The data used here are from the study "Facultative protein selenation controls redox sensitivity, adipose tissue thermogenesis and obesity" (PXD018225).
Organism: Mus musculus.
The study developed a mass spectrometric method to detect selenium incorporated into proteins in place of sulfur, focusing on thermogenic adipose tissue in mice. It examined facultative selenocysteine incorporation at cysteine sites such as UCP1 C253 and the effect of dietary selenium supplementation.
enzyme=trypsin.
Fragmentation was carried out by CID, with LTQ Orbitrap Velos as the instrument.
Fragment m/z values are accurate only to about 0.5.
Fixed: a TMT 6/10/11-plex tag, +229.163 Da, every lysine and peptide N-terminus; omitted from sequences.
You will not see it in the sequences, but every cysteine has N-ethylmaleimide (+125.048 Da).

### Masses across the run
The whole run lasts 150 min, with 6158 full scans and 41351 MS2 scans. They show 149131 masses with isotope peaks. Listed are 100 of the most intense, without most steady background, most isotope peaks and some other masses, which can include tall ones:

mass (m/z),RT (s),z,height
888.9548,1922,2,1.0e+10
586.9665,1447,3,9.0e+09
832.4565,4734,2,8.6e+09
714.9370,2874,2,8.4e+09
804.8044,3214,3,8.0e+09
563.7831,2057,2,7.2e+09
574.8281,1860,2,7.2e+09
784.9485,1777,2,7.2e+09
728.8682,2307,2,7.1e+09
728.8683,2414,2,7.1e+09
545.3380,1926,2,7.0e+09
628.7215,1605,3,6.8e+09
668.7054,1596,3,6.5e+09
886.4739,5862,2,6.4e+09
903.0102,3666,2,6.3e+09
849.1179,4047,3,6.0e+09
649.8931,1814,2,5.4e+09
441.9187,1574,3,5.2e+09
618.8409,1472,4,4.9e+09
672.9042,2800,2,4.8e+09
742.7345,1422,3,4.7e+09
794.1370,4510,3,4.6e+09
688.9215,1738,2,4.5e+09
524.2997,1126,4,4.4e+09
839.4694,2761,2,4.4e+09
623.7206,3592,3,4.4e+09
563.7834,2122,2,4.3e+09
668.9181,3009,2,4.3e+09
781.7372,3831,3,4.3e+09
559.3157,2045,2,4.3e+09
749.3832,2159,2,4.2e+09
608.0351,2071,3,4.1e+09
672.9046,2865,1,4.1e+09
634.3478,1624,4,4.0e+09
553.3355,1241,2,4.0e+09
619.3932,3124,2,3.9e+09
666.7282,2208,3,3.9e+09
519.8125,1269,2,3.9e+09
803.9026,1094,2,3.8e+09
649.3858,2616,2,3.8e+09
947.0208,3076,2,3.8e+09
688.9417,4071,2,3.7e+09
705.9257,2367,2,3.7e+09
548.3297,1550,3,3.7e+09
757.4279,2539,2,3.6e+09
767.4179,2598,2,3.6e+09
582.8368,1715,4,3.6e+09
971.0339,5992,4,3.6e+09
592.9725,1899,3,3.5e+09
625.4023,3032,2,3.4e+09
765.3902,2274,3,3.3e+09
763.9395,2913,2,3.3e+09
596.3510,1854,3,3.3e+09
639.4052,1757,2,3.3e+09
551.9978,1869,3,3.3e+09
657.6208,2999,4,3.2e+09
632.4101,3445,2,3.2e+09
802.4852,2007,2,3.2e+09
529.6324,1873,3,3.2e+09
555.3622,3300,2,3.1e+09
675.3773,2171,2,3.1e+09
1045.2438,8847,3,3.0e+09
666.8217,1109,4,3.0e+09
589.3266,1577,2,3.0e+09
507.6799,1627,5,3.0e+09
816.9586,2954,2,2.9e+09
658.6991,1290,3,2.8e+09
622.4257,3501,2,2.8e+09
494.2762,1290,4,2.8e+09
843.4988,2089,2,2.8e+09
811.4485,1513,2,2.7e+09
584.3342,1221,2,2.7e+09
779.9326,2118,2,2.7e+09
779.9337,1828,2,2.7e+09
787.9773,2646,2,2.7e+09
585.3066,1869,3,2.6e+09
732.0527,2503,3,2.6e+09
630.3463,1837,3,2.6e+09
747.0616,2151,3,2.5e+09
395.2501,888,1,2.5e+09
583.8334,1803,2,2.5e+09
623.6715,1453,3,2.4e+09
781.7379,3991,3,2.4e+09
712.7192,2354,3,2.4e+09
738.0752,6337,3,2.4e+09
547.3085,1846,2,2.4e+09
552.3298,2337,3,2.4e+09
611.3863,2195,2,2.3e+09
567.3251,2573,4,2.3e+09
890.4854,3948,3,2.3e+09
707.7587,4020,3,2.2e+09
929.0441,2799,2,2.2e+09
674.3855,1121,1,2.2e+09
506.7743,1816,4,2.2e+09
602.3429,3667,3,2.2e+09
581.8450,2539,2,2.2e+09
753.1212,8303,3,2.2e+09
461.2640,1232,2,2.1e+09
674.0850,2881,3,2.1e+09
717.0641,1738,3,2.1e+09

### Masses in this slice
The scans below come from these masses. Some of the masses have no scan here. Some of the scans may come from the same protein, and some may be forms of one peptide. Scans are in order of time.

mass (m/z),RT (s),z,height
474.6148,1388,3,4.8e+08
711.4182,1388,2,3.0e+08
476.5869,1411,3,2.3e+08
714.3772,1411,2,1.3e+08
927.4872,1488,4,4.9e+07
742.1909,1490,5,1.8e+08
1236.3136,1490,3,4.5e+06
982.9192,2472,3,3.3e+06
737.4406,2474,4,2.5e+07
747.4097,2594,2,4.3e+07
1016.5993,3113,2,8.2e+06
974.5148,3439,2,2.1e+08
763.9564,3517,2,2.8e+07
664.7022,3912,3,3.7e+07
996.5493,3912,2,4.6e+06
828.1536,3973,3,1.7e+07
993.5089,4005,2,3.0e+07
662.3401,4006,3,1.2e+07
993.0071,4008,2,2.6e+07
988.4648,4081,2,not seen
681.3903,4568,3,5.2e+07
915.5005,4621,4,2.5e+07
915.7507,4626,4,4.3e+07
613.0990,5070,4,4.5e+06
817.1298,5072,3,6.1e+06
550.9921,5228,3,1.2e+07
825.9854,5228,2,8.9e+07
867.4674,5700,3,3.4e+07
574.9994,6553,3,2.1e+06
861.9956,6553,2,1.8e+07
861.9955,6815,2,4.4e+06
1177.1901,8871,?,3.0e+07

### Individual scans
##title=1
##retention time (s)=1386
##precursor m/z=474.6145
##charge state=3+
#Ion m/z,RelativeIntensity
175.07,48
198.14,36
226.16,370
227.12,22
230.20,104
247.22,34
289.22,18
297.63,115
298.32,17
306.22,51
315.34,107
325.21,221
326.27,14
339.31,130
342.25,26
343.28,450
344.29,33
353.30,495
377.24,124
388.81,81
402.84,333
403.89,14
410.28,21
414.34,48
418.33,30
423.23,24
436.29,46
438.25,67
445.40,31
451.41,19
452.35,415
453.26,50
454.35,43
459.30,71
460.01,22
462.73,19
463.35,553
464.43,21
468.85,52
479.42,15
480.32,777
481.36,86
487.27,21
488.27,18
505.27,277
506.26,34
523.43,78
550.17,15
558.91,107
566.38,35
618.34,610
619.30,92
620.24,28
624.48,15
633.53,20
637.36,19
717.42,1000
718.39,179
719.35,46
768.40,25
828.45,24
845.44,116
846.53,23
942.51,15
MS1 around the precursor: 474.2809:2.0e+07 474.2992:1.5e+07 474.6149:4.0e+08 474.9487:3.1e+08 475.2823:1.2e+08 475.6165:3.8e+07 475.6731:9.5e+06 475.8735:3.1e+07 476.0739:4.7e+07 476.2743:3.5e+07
Assignments: 175.07 y1, 306.22 y2, 377.24 y3, 505.27 y4, 618.34 y5, 717.42 y6, 845.44 y7, 423.23 y7++, 942.51 y8, 343.28 b1, 480.32 b2, 353.30 b4++, 402.84 b5++, 459.30 b6++, 523.43 b7++, 558.91 b8++, 487.27 y4-H2O, 828.45 y7-NH3, 315.34 a1, 452.35 a2, 481.36 b2 isotope, 506.26 y4 isotope, 619.30 y5 isotope, 718.39 y6 isotope, 846.53 y7 isotope
Interpretation: LHPQVLQAMR (secure)
From: NADH dehydrogenase [ubiquinone] 1 alpha subcomplex assembly factor 3 (Ndufaf3, Q9JKL4)

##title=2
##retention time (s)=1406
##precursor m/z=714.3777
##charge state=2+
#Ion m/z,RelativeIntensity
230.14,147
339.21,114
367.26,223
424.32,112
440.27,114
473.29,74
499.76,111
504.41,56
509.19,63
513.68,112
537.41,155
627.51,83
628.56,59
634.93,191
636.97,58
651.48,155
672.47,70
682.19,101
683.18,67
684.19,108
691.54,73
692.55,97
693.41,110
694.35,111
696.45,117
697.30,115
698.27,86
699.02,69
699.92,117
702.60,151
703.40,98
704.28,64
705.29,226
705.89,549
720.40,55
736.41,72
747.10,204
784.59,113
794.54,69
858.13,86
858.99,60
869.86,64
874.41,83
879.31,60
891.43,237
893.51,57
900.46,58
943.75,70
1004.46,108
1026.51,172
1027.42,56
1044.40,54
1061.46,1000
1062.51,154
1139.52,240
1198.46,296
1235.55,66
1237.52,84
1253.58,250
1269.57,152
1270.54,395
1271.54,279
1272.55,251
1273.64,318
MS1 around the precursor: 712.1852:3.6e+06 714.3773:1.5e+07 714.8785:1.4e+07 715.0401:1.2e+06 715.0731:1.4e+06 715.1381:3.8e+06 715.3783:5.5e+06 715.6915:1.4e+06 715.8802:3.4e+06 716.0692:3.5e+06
Assignments: 891.43 y6, 1004.46 y7, 1061.46 y8, 367.26 b1, 424.32 b2, 537.41 b3, 651.48 b4, 879.31 b5, 440.27 b5++, 1026.51 b6, 1139.52 b7, 1253.58 b8, 627.51 b8++, 874.41 y6-NH3, 1044.40 y8-NH3, 1235.55 b8-H2O, 339.21 a1, 509.19 a3, 705.29 precursor-H2O++, 1027.42 b6 isotope, 1062.51 y8 isotope
Interpretation: HGINCFINR (secure)
From: T-complex protein 1 subunit beta (Cct2, P80314)

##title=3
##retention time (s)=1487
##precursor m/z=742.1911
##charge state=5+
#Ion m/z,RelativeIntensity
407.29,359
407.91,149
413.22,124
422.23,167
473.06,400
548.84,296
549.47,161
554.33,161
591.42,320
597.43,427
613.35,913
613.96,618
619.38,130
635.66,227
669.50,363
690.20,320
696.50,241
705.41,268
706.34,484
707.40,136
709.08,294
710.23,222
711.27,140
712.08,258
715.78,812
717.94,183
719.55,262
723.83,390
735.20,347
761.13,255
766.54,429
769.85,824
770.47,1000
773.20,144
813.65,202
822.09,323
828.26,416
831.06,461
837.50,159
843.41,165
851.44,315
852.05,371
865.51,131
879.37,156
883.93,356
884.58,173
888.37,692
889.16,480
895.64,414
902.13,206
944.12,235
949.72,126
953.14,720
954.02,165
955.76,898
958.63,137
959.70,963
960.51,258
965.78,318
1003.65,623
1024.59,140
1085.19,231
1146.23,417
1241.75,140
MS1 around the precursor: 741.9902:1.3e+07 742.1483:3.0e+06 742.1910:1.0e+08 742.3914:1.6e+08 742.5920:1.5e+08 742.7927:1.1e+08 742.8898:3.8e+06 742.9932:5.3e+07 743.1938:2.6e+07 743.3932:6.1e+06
Assignments: 619.38 y3, 706.34 y4, 843.41 y5, 422.23 y5++, 958.63 y6, 709.08 y8++, 831.06 y10++, 895.64 y11++, 953.14 y12++, 1003.65 y13++, 669.50 y13+++, 1085.19 y14++, 723.83 y14+++, 1241.75 y17++, 828.26 y17+++, 965.78 y21+++, 813.65 b3, 407.29 b3++, 548.84 b6++, 613.35 b7++, 705.41 b9++, 769.85 b10++, 851.44 b11++, 902.13 b12++, 959.70 b13++, 1146.23 b16++, 955.76 b19+++, 944.12 y12-H2O++, 949.72 b5-H2O or b19-H2O+++, 707.40 y4 isotope
Interpretation: LLKPGEEPSEYTDEEDTKDHSKQD (secure)
From: Membrane-associated progesterone receptor component 2 (Pgrmc2, Q80UU9)

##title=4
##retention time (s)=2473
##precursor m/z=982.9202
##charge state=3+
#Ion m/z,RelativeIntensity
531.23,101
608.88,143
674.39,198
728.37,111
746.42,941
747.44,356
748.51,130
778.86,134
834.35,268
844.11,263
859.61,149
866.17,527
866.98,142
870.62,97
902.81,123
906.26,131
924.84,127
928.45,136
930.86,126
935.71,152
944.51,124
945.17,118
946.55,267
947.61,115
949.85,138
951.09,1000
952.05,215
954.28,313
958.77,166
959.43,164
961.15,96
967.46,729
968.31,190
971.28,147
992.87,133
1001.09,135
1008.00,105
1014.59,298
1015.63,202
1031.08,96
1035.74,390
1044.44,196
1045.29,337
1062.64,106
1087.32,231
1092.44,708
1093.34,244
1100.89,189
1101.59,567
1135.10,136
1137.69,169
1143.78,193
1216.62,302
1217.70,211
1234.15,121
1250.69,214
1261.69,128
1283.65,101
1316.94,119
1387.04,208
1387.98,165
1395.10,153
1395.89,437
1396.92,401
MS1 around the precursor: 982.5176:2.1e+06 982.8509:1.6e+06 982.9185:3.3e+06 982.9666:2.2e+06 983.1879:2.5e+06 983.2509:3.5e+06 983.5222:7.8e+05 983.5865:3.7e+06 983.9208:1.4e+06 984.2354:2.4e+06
Assignments: 746.42 y5, 859.61 y6, 946.55 y7, 866.17 y12++, 967.46 y14++, 674.39 b2, 1014.59 b5, 1101.59 b6, 1216.62 b7, 608.88 b7++, 844.11 b9++, 944.51 b11++, 1001.09 b12++, 728.37 y5-H2O, 1035.74 b13-H2O++, 747.44 y5 isotope, 947.61 y7 isotope, 1015.63 b5 isotope, 1217.70 b7 isotope
Interpretation: SKPQDSDKLNSLSIPSVSK (secure)
From: Guided entry of tail-anchored proteins factor CAMLG (Camlg, P49070)

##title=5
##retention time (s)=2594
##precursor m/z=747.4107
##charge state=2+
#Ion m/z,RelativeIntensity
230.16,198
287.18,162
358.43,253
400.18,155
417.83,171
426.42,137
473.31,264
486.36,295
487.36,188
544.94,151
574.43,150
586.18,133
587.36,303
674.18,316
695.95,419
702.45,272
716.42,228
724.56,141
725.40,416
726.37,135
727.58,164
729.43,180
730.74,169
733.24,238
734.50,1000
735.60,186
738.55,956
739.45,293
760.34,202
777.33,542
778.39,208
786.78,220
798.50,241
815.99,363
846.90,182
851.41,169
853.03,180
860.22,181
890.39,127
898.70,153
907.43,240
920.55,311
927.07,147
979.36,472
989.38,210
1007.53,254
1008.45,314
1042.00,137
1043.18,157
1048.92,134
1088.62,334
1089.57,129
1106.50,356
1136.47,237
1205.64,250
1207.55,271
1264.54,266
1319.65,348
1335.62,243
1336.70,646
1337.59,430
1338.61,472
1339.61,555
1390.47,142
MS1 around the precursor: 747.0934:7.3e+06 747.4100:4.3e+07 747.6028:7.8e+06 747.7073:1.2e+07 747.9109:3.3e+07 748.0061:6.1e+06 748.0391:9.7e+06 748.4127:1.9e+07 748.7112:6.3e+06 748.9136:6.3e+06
Assignments: 574.43 y5, 760.34 y6, 907.43 y7, 1008.45 y8, 1136.47 y9, 1207.55 y10, 287.18 b1, 358.43 b2, 486.36 b3, 587.36 b4, 734.50 b5, 920.55 b6, 1007.53 b7, 1106.50 b8, 1205.64 b9, 1319.65 b10, 890.39 y7-NH3, 716.42 b5-H2O, 989.38 b7-H2O, 1088.62 b8-H2O, 738.55 precursor-H2O++, 735.60 b5 isotope
Interpretation: GAQTFWSVVNR (secure)
From: Huntingtin-interacting protein 1 (Hip1, Q8VD75)

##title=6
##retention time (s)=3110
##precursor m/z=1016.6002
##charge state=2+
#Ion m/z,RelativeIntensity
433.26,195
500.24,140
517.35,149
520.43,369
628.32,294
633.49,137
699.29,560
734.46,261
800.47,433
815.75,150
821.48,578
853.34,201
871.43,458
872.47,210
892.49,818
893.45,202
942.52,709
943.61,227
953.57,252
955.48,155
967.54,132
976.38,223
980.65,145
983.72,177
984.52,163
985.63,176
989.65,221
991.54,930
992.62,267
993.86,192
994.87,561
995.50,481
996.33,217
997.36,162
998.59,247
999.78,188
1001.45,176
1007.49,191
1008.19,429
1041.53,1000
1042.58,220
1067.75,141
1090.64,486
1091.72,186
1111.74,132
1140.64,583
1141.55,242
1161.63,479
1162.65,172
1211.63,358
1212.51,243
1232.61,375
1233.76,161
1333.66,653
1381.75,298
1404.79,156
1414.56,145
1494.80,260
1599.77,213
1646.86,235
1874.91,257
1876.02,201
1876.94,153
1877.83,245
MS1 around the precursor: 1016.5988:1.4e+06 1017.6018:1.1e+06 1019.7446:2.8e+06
Assignments: 433.26 y2, 520.43 y3, 633.49 y4, 734.46 y5, 821.48 y6, 892.49 y7, 991.54 y8, 1090.64 y9, 1161.63 y10, 1232.61 y11, 1333.66 y12, 1404.79 y13, 1646.86 y15, 500.24 b3, 628.32 b4, 699.29 b5, 800.47 b6, 871.43 b7, 942.52 b8, 1041.53 b9, 1140.64 b10, 1211.63 b11, 1599.77 b15, 853.34 b7-H2O, 1381.75 b13-H2O, 1494.80 b14-H2O, 1007.49 precursor-H2O++, 872.47 b7 isotope, 893.45 y7 isotope, 943.61 b8 isotope, 992.62 y8 isotope, 1042.58 b9 isotope, 1091.72 y9 isotope, 1141.55 b10 isotope, 1162.65 y10 isotope, 1212.51 b11 isotope, 1233.76 y11 isotope
Interpretation: GVNQATAAVVASTISGK (secure)
From: Huntingtin-interacting protein 1 (Hip1, Q8VD75)

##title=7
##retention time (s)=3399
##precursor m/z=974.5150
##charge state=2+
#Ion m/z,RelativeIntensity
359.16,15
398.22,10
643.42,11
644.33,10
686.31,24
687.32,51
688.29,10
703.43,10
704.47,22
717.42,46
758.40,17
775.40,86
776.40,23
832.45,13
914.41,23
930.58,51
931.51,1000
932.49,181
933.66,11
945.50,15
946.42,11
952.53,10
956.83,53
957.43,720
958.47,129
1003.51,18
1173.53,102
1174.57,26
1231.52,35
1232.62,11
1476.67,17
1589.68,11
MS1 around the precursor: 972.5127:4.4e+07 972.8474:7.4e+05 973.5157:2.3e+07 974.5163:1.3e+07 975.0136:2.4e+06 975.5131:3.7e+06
Assignments: 717.42 y3, 1173.53 y9, 775.40 b5, 945.50 b7, 1231.52 b11, 686.31 y11-H2O++, 776.40 b5 isotope, 1174.57 y9 isotope, 1232.62 b11 isotope
Interpretation: EISTDGLGGGDCLK (probable)
From: 1-acyl-sn-glycerol-3-phosphate acyltransferase alpha (Agpat1, O35083)

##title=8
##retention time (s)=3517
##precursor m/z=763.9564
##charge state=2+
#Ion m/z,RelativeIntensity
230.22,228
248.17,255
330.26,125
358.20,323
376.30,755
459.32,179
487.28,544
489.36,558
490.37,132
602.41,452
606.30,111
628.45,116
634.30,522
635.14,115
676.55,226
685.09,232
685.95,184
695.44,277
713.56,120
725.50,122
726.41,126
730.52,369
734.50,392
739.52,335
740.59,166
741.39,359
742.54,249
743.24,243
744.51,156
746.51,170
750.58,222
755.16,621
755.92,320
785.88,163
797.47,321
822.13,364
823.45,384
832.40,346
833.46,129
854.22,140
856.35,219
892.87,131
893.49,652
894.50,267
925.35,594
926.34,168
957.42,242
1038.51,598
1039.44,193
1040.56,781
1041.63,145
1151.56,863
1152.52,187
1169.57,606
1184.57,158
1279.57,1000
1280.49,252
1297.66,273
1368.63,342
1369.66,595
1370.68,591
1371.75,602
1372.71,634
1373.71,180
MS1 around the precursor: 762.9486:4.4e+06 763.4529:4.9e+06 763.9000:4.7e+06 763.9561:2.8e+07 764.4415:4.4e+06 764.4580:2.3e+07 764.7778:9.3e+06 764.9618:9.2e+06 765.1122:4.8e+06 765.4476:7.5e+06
Assignments: 376.30 y1, 489.36 y2, 602.41 y3, 730.52 y4, 893.49 y5, 1040.56 y6, 1169.57 y7, 358.20 b1, 487.28 b2, 634.30 b3, 797.47 b4, 925.35 b5, 1038.51 b6, 1151.56 b7, 330.26 a1, 459.32 a2, 606.30 a3, 755.16 precursor-H2O++, 490.37 y2 isotope, 635.14 b3 isotope, 894.50 y5 isotope, 926.34 b5 isotope, 1039.44 b6 isotope, 1041.63 y6 isotope, 1152.52 b7 isotope
Interpretation: QEFYQLLK (secure)
From: Ran-binding protein 6 (Ranbp6, Q8BIV3)

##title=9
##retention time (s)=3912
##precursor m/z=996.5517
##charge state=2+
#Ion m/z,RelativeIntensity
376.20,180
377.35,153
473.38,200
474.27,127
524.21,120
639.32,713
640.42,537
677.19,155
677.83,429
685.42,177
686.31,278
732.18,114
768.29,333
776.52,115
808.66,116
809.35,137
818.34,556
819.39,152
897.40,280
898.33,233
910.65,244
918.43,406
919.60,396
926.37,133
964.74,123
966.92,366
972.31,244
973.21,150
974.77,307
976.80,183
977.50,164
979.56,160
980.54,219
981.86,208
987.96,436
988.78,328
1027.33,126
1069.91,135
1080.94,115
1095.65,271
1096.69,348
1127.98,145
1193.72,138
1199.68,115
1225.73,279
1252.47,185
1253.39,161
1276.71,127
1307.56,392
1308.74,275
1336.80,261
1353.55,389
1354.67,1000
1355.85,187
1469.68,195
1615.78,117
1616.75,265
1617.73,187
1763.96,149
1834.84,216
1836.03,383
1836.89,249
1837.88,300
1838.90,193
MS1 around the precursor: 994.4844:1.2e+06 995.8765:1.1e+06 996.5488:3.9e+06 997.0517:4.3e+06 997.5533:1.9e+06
Assignments: 376.20 y1, 1095.65 y7, 1353.55 y9, 677.83 y9++, 1615.78 y11, 524.21 b2, 639.32 b3, 768.29 b4, 897.40 b5, 1616.75 b11, 987.96 precursor-H2O++, 1617.73 b11 isotope
Interpretation: FFDEESYSLLRK (secure)
From: Translocon-associated protein subunit delta (Ssr4, Q62186)

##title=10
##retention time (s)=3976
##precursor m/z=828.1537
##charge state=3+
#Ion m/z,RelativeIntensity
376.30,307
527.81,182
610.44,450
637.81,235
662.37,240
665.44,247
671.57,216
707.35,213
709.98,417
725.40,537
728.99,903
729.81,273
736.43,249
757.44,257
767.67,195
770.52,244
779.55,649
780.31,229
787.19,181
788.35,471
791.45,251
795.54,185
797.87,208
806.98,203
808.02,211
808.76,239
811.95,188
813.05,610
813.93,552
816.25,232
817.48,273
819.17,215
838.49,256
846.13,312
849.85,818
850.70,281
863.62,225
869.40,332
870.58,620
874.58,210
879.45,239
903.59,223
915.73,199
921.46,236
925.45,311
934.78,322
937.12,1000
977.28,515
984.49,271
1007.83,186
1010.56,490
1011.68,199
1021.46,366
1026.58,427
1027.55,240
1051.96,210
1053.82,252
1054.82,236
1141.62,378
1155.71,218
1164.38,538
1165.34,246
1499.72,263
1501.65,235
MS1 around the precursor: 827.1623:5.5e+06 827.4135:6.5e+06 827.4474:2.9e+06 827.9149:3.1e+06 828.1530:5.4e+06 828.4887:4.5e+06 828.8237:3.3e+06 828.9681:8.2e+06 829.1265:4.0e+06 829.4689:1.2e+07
Assignments: 376.30 y1, 610.44 y3, 725.40 y4, 838.49 y5, 925.45 y6, 1026.58 y7, 1141.62 y8, 863.62 y14++, 757.44 b3, 527.81 b6++, 728.99 b10++, 779.55 b11++, 879.45 b13++, 937.12 b14++, 1010.56 b15++, 707.35 y4-H2O, 770.52 b11-H2O++, 870.58 b13-H2O++, 662.37 y10-H2O++ or b9-H2O++, 671.57 b9++ or y10++, 1027.55 y7 isotope
Interpretation: KVAPLSSSLDTSLDFSK (secure)
From: UV radiation resistance-associated protein (Uvrag, Q8K245)

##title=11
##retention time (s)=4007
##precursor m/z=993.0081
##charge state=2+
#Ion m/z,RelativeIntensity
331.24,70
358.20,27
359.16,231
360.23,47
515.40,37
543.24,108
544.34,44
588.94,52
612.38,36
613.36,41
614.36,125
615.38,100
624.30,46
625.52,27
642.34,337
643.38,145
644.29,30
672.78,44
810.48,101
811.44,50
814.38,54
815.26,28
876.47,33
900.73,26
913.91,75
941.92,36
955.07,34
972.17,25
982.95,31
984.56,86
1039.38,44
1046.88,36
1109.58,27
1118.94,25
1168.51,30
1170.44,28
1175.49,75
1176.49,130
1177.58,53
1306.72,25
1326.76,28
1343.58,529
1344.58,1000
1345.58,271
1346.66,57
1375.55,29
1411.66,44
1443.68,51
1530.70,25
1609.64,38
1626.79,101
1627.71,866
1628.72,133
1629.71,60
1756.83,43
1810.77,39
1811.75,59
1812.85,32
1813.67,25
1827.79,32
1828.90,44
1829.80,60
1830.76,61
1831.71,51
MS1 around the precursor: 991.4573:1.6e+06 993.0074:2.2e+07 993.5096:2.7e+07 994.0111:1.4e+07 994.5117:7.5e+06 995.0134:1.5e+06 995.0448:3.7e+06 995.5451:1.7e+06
Assignments: 1175.49 y10, 1343.58 y12, 1626.79 y15, 359.16 b1, 543.24 b3, 642.34 b4, 810.48 b6, 1810.77 b15, 1609.64 y15-NH3, 624.30 b4-H2O, 331.24 a1, 515.40 a3, 614.36 a4, 360.23 b1 isotope, 544.34 b3 isotope, 643.38 b4 isotope, 811.44 b6 isotope
Interpretation: EPSVPAPCAVSAAFER (probable)
From: La-related protein 4B (Larp4b, Q6A0A2)

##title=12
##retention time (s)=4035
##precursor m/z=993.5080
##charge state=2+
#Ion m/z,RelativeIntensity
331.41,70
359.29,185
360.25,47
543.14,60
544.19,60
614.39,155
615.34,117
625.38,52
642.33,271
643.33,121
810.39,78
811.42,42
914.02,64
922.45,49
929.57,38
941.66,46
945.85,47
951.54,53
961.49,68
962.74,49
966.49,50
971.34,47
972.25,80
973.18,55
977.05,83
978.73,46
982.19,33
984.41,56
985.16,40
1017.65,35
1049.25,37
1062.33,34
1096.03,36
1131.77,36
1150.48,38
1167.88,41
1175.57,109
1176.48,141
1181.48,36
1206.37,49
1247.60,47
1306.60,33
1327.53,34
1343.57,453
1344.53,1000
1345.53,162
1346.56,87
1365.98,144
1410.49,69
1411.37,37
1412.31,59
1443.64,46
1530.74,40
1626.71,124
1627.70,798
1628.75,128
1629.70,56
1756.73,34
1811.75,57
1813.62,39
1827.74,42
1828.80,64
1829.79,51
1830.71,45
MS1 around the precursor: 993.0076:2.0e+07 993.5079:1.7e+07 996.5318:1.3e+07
Assignments: 1175.57 y10, 1343.57 y12, 1626.71 y15, 359.29 b1, 543.14 b3, 642.33 b4, 810.39 b6, 614.39 a4, 360.25 b1 isotope, 643.33 b4 isotope, 811.42 b6 isotope
Interpretation: EPSVPAPCAVSAAFER with an M+1 precursor (uncertain)
From: La-related protein 4B (Larp4b, Q6A0A2), if the peptide is right

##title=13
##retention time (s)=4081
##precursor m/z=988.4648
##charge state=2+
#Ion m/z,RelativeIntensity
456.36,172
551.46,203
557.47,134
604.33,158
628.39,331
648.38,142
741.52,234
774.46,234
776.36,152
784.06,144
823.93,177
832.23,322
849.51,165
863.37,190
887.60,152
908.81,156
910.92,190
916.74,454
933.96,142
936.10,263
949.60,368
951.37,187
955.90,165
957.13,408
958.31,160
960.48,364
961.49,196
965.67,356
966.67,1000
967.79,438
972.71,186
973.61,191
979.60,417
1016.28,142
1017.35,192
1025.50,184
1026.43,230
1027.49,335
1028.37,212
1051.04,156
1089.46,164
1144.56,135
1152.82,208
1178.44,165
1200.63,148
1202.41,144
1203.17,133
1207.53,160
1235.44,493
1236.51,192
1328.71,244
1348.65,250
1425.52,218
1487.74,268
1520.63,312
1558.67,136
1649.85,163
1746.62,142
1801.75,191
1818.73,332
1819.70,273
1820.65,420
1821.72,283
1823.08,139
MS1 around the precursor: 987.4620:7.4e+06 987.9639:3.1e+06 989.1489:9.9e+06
Assignments: 604.33 y2, 832.23 y3, 960.48 y4, 1089.46 y5, 1202.41 y6, 1487.74 y8, 1558.67 y9, 774.46 b5, 887.60 b6, 1144.56 b8, 979.60 precursor-H2O++, 961.49 y4 isotope
Interpretation: GMAGCIEQCCK (probable)
From: Sorting nexin-7 (Snx7, Q9CY18)

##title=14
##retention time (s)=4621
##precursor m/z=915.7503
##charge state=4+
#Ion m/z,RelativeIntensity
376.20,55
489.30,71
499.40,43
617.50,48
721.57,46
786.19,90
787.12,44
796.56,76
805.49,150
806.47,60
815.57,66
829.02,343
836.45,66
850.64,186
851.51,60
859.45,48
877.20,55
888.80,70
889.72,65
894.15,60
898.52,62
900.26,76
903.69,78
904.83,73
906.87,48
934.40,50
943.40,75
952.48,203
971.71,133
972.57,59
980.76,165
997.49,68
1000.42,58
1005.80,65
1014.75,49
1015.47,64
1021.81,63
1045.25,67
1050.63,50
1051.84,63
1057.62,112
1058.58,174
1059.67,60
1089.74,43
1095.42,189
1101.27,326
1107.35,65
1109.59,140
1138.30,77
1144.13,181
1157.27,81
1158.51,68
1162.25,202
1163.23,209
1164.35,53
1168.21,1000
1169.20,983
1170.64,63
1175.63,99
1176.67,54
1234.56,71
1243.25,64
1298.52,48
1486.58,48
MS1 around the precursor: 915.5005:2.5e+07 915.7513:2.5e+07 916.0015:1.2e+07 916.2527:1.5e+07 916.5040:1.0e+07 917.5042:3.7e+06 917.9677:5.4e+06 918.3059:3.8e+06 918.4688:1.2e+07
Assignments: 376.20 y1, 489.30 y2, 617.50 y3, 805.49 y5, 934.40 y6, 1175.63 y8, 859.45 y13++, 980.76 y15++, 1045.25 y16++, 1109.59 y17++, 1101.27 y28+++, 815.57 b6, 1015.47 b8, 850.64 b14++, 1050.63 b18++, 829.02 b21+++, 952.48 b24+++, 1057.62 b27+++, 898.52 b7-H2O, 997.49 b8-H2O, 786.19 b13++ or y18-H2O+++, 971.71 b16++ or y15-H2O++, 1058.58 a9 or y27+++, 806.47 y5 isotope, 1176.67 y8 isotope
Interpretation: EQGSLATVAAQREEELSALRDQLESTQIK with an M+1 precursor (probable)
From: Huntingtin-interacting protein 1 (Hip1, Q8VD75)

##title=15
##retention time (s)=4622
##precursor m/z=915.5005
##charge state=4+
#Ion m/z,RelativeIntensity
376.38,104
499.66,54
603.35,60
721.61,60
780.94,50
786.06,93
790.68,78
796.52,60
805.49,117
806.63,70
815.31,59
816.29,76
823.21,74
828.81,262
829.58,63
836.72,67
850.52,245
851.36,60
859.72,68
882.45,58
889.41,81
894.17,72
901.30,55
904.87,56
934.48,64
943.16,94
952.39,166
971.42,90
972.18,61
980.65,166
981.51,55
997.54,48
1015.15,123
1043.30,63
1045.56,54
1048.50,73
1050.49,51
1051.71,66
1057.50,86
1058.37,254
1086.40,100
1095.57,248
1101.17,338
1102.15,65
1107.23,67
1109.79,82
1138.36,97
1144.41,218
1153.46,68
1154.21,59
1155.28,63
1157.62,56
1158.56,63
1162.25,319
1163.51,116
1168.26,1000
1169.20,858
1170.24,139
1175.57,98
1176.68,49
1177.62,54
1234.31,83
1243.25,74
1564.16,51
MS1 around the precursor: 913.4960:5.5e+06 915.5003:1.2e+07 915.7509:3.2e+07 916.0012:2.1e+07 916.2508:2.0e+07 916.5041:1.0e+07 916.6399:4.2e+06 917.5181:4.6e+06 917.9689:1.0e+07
Assignments: 376.38 y1, 805.49 y5, 934.48 y6, 1175.57 y8, 980.65 y15++, 1109.79 y17++, 1101.17 y28+++, 815.31 b6, 1086.40 b9, 786.06 b13++, 850.52 b14++, 1050.49 b18++, 1107.23 b19++, 952.39 b24+++, 1057.50 b27+++, 1158.56 y8-NH3, 997.54 b8-H2O, 828.81 b21+++ or y19-H2O+++, 971.42 b16++ or y15-H2O++, 1015.15 b17++ or b26+++, 1058.37 y27+++ or a9, 806.63 y5 isotope, 1176.68 y8 isotope
Interpretation: EQGSLATVAAQREEELSALRDQLESTQIK (secure)
From: Huntingtin-interacting protein 1 (Hip1, Q8VD75)

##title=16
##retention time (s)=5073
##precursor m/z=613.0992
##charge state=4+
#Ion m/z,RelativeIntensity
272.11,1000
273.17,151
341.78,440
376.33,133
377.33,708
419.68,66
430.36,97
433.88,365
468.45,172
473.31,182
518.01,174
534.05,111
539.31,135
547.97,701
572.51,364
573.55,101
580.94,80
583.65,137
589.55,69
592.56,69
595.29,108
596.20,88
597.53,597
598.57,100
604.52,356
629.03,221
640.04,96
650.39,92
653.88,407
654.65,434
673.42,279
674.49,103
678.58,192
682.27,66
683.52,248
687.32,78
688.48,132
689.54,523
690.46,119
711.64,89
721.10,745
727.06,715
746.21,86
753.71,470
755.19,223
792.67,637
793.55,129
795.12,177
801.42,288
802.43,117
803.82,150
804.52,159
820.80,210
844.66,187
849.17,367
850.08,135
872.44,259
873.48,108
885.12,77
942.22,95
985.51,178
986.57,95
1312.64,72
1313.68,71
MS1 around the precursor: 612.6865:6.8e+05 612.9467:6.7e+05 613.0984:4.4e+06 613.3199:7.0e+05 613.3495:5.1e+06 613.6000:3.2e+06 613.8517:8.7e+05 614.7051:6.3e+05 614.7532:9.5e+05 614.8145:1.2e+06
Assignments: 272.11 y2, 572.51 y8++, 629.03 y9++, 419.68 y9+++, 678.58 y10++, 792.67 y11++, 849.17 y12++, 942.22 y14++, 430.36 b2, 682.27 b4, 341.78 b4++, 377.33 b5++, 433.88 b6++, 547.97 b7++, 597.53 b8++, 653.88 b9++, 689.54 b10++, 753.71 b11++, 803.82 b12++, 727.06 b15+++, 795.12 b12-H2O++, 844.66 b13-H2O++, 539.31 a3
Interpretation: SLHDALCVLAQTVKDPR (secure)
From: T-complex protein 1 subunit beta (Cct2, P80314)

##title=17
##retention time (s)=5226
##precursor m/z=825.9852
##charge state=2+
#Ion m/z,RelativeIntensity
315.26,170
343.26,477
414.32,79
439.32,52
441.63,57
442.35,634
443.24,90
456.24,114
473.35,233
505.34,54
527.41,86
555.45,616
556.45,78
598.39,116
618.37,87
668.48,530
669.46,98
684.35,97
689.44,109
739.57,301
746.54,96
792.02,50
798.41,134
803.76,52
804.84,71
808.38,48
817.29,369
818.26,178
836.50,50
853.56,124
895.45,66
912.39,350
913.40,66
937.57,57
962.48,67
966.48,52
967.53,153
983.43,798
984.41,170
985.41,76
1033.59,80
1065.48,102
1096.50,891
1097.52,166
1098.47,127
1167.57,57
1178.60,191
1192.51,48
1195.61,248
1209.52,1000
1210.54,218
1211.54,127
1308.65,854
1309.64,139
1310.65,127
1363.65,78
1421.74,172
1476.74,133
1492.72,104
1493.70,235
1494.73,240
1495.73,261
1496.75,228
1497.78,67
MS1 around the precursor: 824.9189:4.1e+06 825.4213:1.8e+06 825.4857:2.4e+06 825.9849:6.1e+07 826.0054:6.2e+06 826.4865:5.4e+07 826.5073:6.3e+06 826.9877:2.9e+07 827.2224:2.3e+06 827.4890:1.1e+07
Assignments: 456.24 y4, 684.35 y5, 798.41 y6, 912.39 y7, 983.43 y8, 1096.50 y9, 1209.52 y10, 1308.65 y11, 343.26 b1, 442.35 b2, 555.45 b3, 668.48 b4, 739.57 b5, 853.56 b6, 967.53 b7, 1195.61 b8, 1363.65 b10, 1476.74 b11, 439.32 y4-NH3, 895.45 y7-NH3, 966.48 y8-NH3, 1192.51 y10-NH3, 836.50 b6-NH3, 1178.60 b8-NH3, 315.26 a1, 414.32 a2, 527.41 a3, 1167.57 a8, 817.29 precursor-H2O++, 443.24 b2 isotope, 556.45 b3 isotope, 669.46 b4 isotope, 913.40 y7 isotope, 984.41 y8 isotope, 1097.52 y9 isotope, 1210.54 y10 isotope, 1309.64 y11 isotope
Interpretation: LVILANNCPALR (secure)
From: Large ribosomal subunit protein eL30 (Rpl30, P62889)

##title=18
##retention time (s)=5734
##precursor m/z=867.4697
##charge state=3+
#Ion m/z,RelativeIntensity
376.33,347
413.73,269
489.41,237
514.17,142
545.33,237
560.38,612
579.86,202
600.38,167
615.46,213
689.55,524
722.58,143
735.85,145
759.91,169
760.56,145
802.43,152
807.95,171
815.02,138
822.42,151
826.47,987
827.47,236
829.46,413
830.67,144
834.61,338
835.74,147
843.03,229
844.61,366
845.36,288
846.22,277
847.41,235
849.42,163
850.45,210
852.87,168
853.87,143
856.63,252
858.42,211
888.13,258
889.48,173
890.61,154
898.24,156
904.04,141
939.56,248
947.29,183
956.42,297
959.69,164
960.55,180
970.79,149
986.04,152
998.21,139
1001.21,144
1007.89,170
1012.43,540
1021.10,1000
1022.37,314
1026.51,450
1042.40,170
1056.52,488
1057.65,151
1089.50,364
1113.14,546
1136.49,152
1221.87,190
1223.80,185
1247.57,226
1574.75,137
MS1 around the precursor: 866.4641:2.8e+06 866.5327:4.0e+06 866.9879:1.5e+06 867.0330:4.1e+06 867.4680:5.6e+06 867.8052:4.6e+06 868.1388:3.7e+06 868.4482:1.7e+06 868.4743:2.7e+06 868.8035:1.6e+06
Assignments: 376.33 y1, 489.41 y2, 560.38 y3, 689.55 y4, 826.47 y5, 413.73 y5++, 939.56 y6, 1026.51 y7, 1001.21 y15++, 1136.49 y18++, 600.38 b4, 829.46 b6, 960.55 b7, 1089.50 b8, 1247.57 b10, 1574.75 b12, 888.13 b14++, 956.42 b15++, 1021.10 b16++, 1056.52 b17++, 1113.14 b18++, 579.86 b9-H2O++, 615.46 b10-H2O++, 822.42 b13-H2O++, 827.47 y5 isotope
Interpretation: VSALTQMESACVSIHEALK (secure)
From: Transmembrane emp24 domain-containing protein 7 (Tmed7, D3YZZ5)

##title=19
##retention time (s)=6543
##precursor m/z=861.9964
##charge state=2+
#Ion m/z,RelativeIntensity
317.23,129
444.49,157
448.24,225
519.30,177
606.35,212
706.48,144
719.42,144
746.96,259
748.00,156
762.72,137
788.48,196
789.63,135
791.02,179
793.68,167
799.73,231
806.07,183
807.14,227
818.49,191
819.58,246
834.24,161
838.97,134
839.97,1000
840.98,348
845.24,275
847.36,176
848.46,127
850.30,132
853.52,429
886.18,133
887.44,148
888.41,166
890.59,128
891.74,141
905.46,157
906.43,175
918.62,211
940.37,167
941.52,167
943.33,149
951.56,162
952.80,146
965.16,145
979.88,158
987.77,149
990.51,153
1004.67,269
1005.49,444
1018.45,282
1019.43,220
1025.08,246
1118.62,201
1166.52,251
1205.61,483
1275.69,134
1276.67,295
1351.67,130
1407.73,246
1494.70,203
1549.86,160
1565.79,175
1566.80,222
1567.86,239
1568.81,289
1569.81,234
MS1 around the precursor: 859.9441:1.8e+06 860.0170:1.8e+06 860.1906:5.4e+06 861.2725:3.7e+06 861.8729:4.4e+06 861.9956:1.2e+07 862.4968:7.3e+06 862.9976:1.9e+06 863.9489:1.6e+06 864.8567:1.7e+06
Assignments: 818.49 y7, 1004.67 y9, 1275.69 y12, 317.23 b1, 448.24 b2, 519.30 b3, 606.35 b4, 719.42 b5, 905.46 b7, 1018.45 b8, 788.48 b6-H2O, 887.44 b7-H2O, 1019.43 b8 isotope
Interpretation: SMASLSVLFGQVVR (secure)
From: Mitochondrial potassium channel ATP-binding subunit (Abcb8, Q9CXJ4)

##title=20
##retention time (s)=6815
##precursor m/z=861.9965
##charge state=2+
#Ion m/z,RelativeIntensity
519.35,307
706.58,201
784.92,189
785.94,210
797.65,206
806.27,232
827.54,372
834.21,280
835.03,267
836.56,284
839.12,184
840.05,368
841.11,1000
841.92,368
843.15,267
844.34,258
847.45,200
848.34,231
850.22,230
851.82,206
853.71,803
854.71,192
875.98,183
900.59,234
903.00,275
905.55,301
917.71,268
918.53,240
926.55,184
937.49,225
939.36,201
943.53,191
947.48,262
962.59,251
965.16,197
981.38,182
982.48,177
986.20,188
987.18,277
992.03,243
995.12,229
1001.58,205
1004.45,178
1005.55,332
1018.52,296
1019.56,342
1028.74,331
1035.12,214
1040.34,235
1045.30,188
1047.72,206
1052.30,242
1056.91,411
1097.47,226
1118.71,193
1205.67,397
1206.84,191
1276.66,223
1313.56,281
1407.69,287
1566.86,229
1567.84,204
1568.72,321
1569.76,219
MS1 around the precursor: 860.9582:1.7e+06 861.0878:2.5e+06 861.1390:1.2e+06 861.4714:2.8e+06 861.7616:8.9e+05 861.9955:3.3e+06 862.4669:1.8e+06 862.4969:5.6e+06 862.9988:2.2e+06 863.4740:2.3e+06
Same precursor as scan 19, but 5 min later. Shared peaks include that scan's b3, b7, b8 and y9.
Assignments: 917.71 y8, 1004.45 y9, 519.35 b3, 806.27 b6, 905.55 b7, 1018.52 b8, 900.59 y8-NH3
Interpretation: SMASLSVLFGQVVR (probable)
From: Mitochondrial potassium channel ATP-binding subunit (Abcb8, Q9CXJ4)

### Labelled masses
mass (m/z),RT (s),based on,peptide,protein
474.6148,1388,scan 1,LHPQVLQAMR,Ndufaf3
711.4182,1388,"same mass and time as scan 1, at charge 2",LHPQVLQAMR,Ndufaf3
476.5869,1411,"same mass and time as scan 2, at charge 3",HGINCFINR,Cct2
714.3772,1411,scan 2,HGINCFINR,Cct2
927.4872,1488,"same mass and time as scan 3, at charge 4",LLKPGEEPSEYTDEEDTKDHSKQD,Pgrmc2
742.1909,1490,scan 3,LLKPGEEPSEYTDEEDTKDHSKQD,Pgrmc2
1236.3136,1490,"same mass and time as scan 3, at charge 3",LLKPGEEPSEYTDEEDTKDHSKQD,Pgrmc2
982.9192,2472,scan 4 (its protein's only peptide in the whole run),SKPQDSDKLNSLSIPSVSK,Camlg (rests on one peptide)
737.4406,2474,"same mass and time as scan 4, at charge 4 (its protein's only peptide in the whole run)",SKPQDSDKLNSLSIPSVSK,Camlg (rests on one peptide)
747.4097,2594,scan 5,GAQTFWSVVNR,Hip1
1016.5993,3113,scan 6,GVNQATAAVVASTISGK,Hip1
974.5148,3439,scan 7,EISTDGLGGGDCLK,Agpat1
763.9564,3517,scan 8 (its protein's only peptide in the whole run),QEFYQLLK,Ranbp6 (rests on one peptide)
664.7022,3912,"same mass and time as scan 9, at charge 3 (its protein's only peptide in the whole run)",FFDEESYSLLRK,Ssr4 (rests on one peptide)
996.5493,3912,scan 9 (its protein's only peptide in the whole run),FFDEESYSLLRK,Ssr4 (rests on one peptide)
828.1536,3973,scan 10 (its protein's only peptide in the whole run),KVAPLSSSLDTSLDFSK,Uvrag (rests on one peptide)
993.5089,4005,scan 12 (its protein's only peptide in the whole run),EPSVPAPCAVSAAFER with an M+1 precursor (only a guess),"Larp4b, if the peptide is right (rests on one peptide)"
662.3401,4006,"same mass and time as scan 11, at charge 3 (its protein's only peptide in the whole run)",EPSVPAPCAVSAAFER,Larp4b (rests on one peptide)
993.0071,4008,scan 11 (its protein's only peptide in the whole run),EPSVPAPCAVSAAFER,Larp4b (rests on one peptide)
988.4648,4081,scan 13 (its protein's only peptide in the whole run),GMAGCIEQCCK,Snx7 (rests on one peptide)
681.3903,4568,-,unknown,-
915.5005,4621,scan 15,EQGSLATVAAQREEELSALRDQLESTQIK,Hip1
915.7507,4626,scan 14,EQGSLATVAAQREEELSALRDQLESTQIK with an M+1 precursor,Hip1
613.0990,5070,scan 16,SLHDALCVLAQTVKDPR,Cct2
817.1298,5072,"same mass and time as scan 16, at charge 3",SLHDALCVLAQTVKDPR,Cct2
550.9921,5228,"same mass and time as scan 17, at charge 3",LVILANNCPALR,Rpl30
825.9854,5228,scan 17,LVILANNCPALR,Rpl30
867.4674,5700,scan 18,VSALTQMESACVSIHEALK,Tmed7
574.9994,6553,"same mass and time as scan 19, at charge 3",SMASLSVLFGQVVR,Abcb8
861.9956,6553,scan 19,SMASLSVLFGQVVR,Abcb8
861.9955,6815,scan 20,SMASLSVLFGQVVR,Abcb8
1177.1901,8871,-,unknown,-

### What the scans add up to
- Scans 2 and 16: 2 peptides of T-complex protein 1 subunit beta (Cct2, P80314). These scans cover residues 285-293 and 389-405 of its 535 residues.
- Scans 5, 6, 14 and 15: 3 peptides of Huntingtin-interacting protein 1 (Hip1, Q8VD75). These scans cover residues 72-82, 568-596 and 933-949 of its 1029 residues.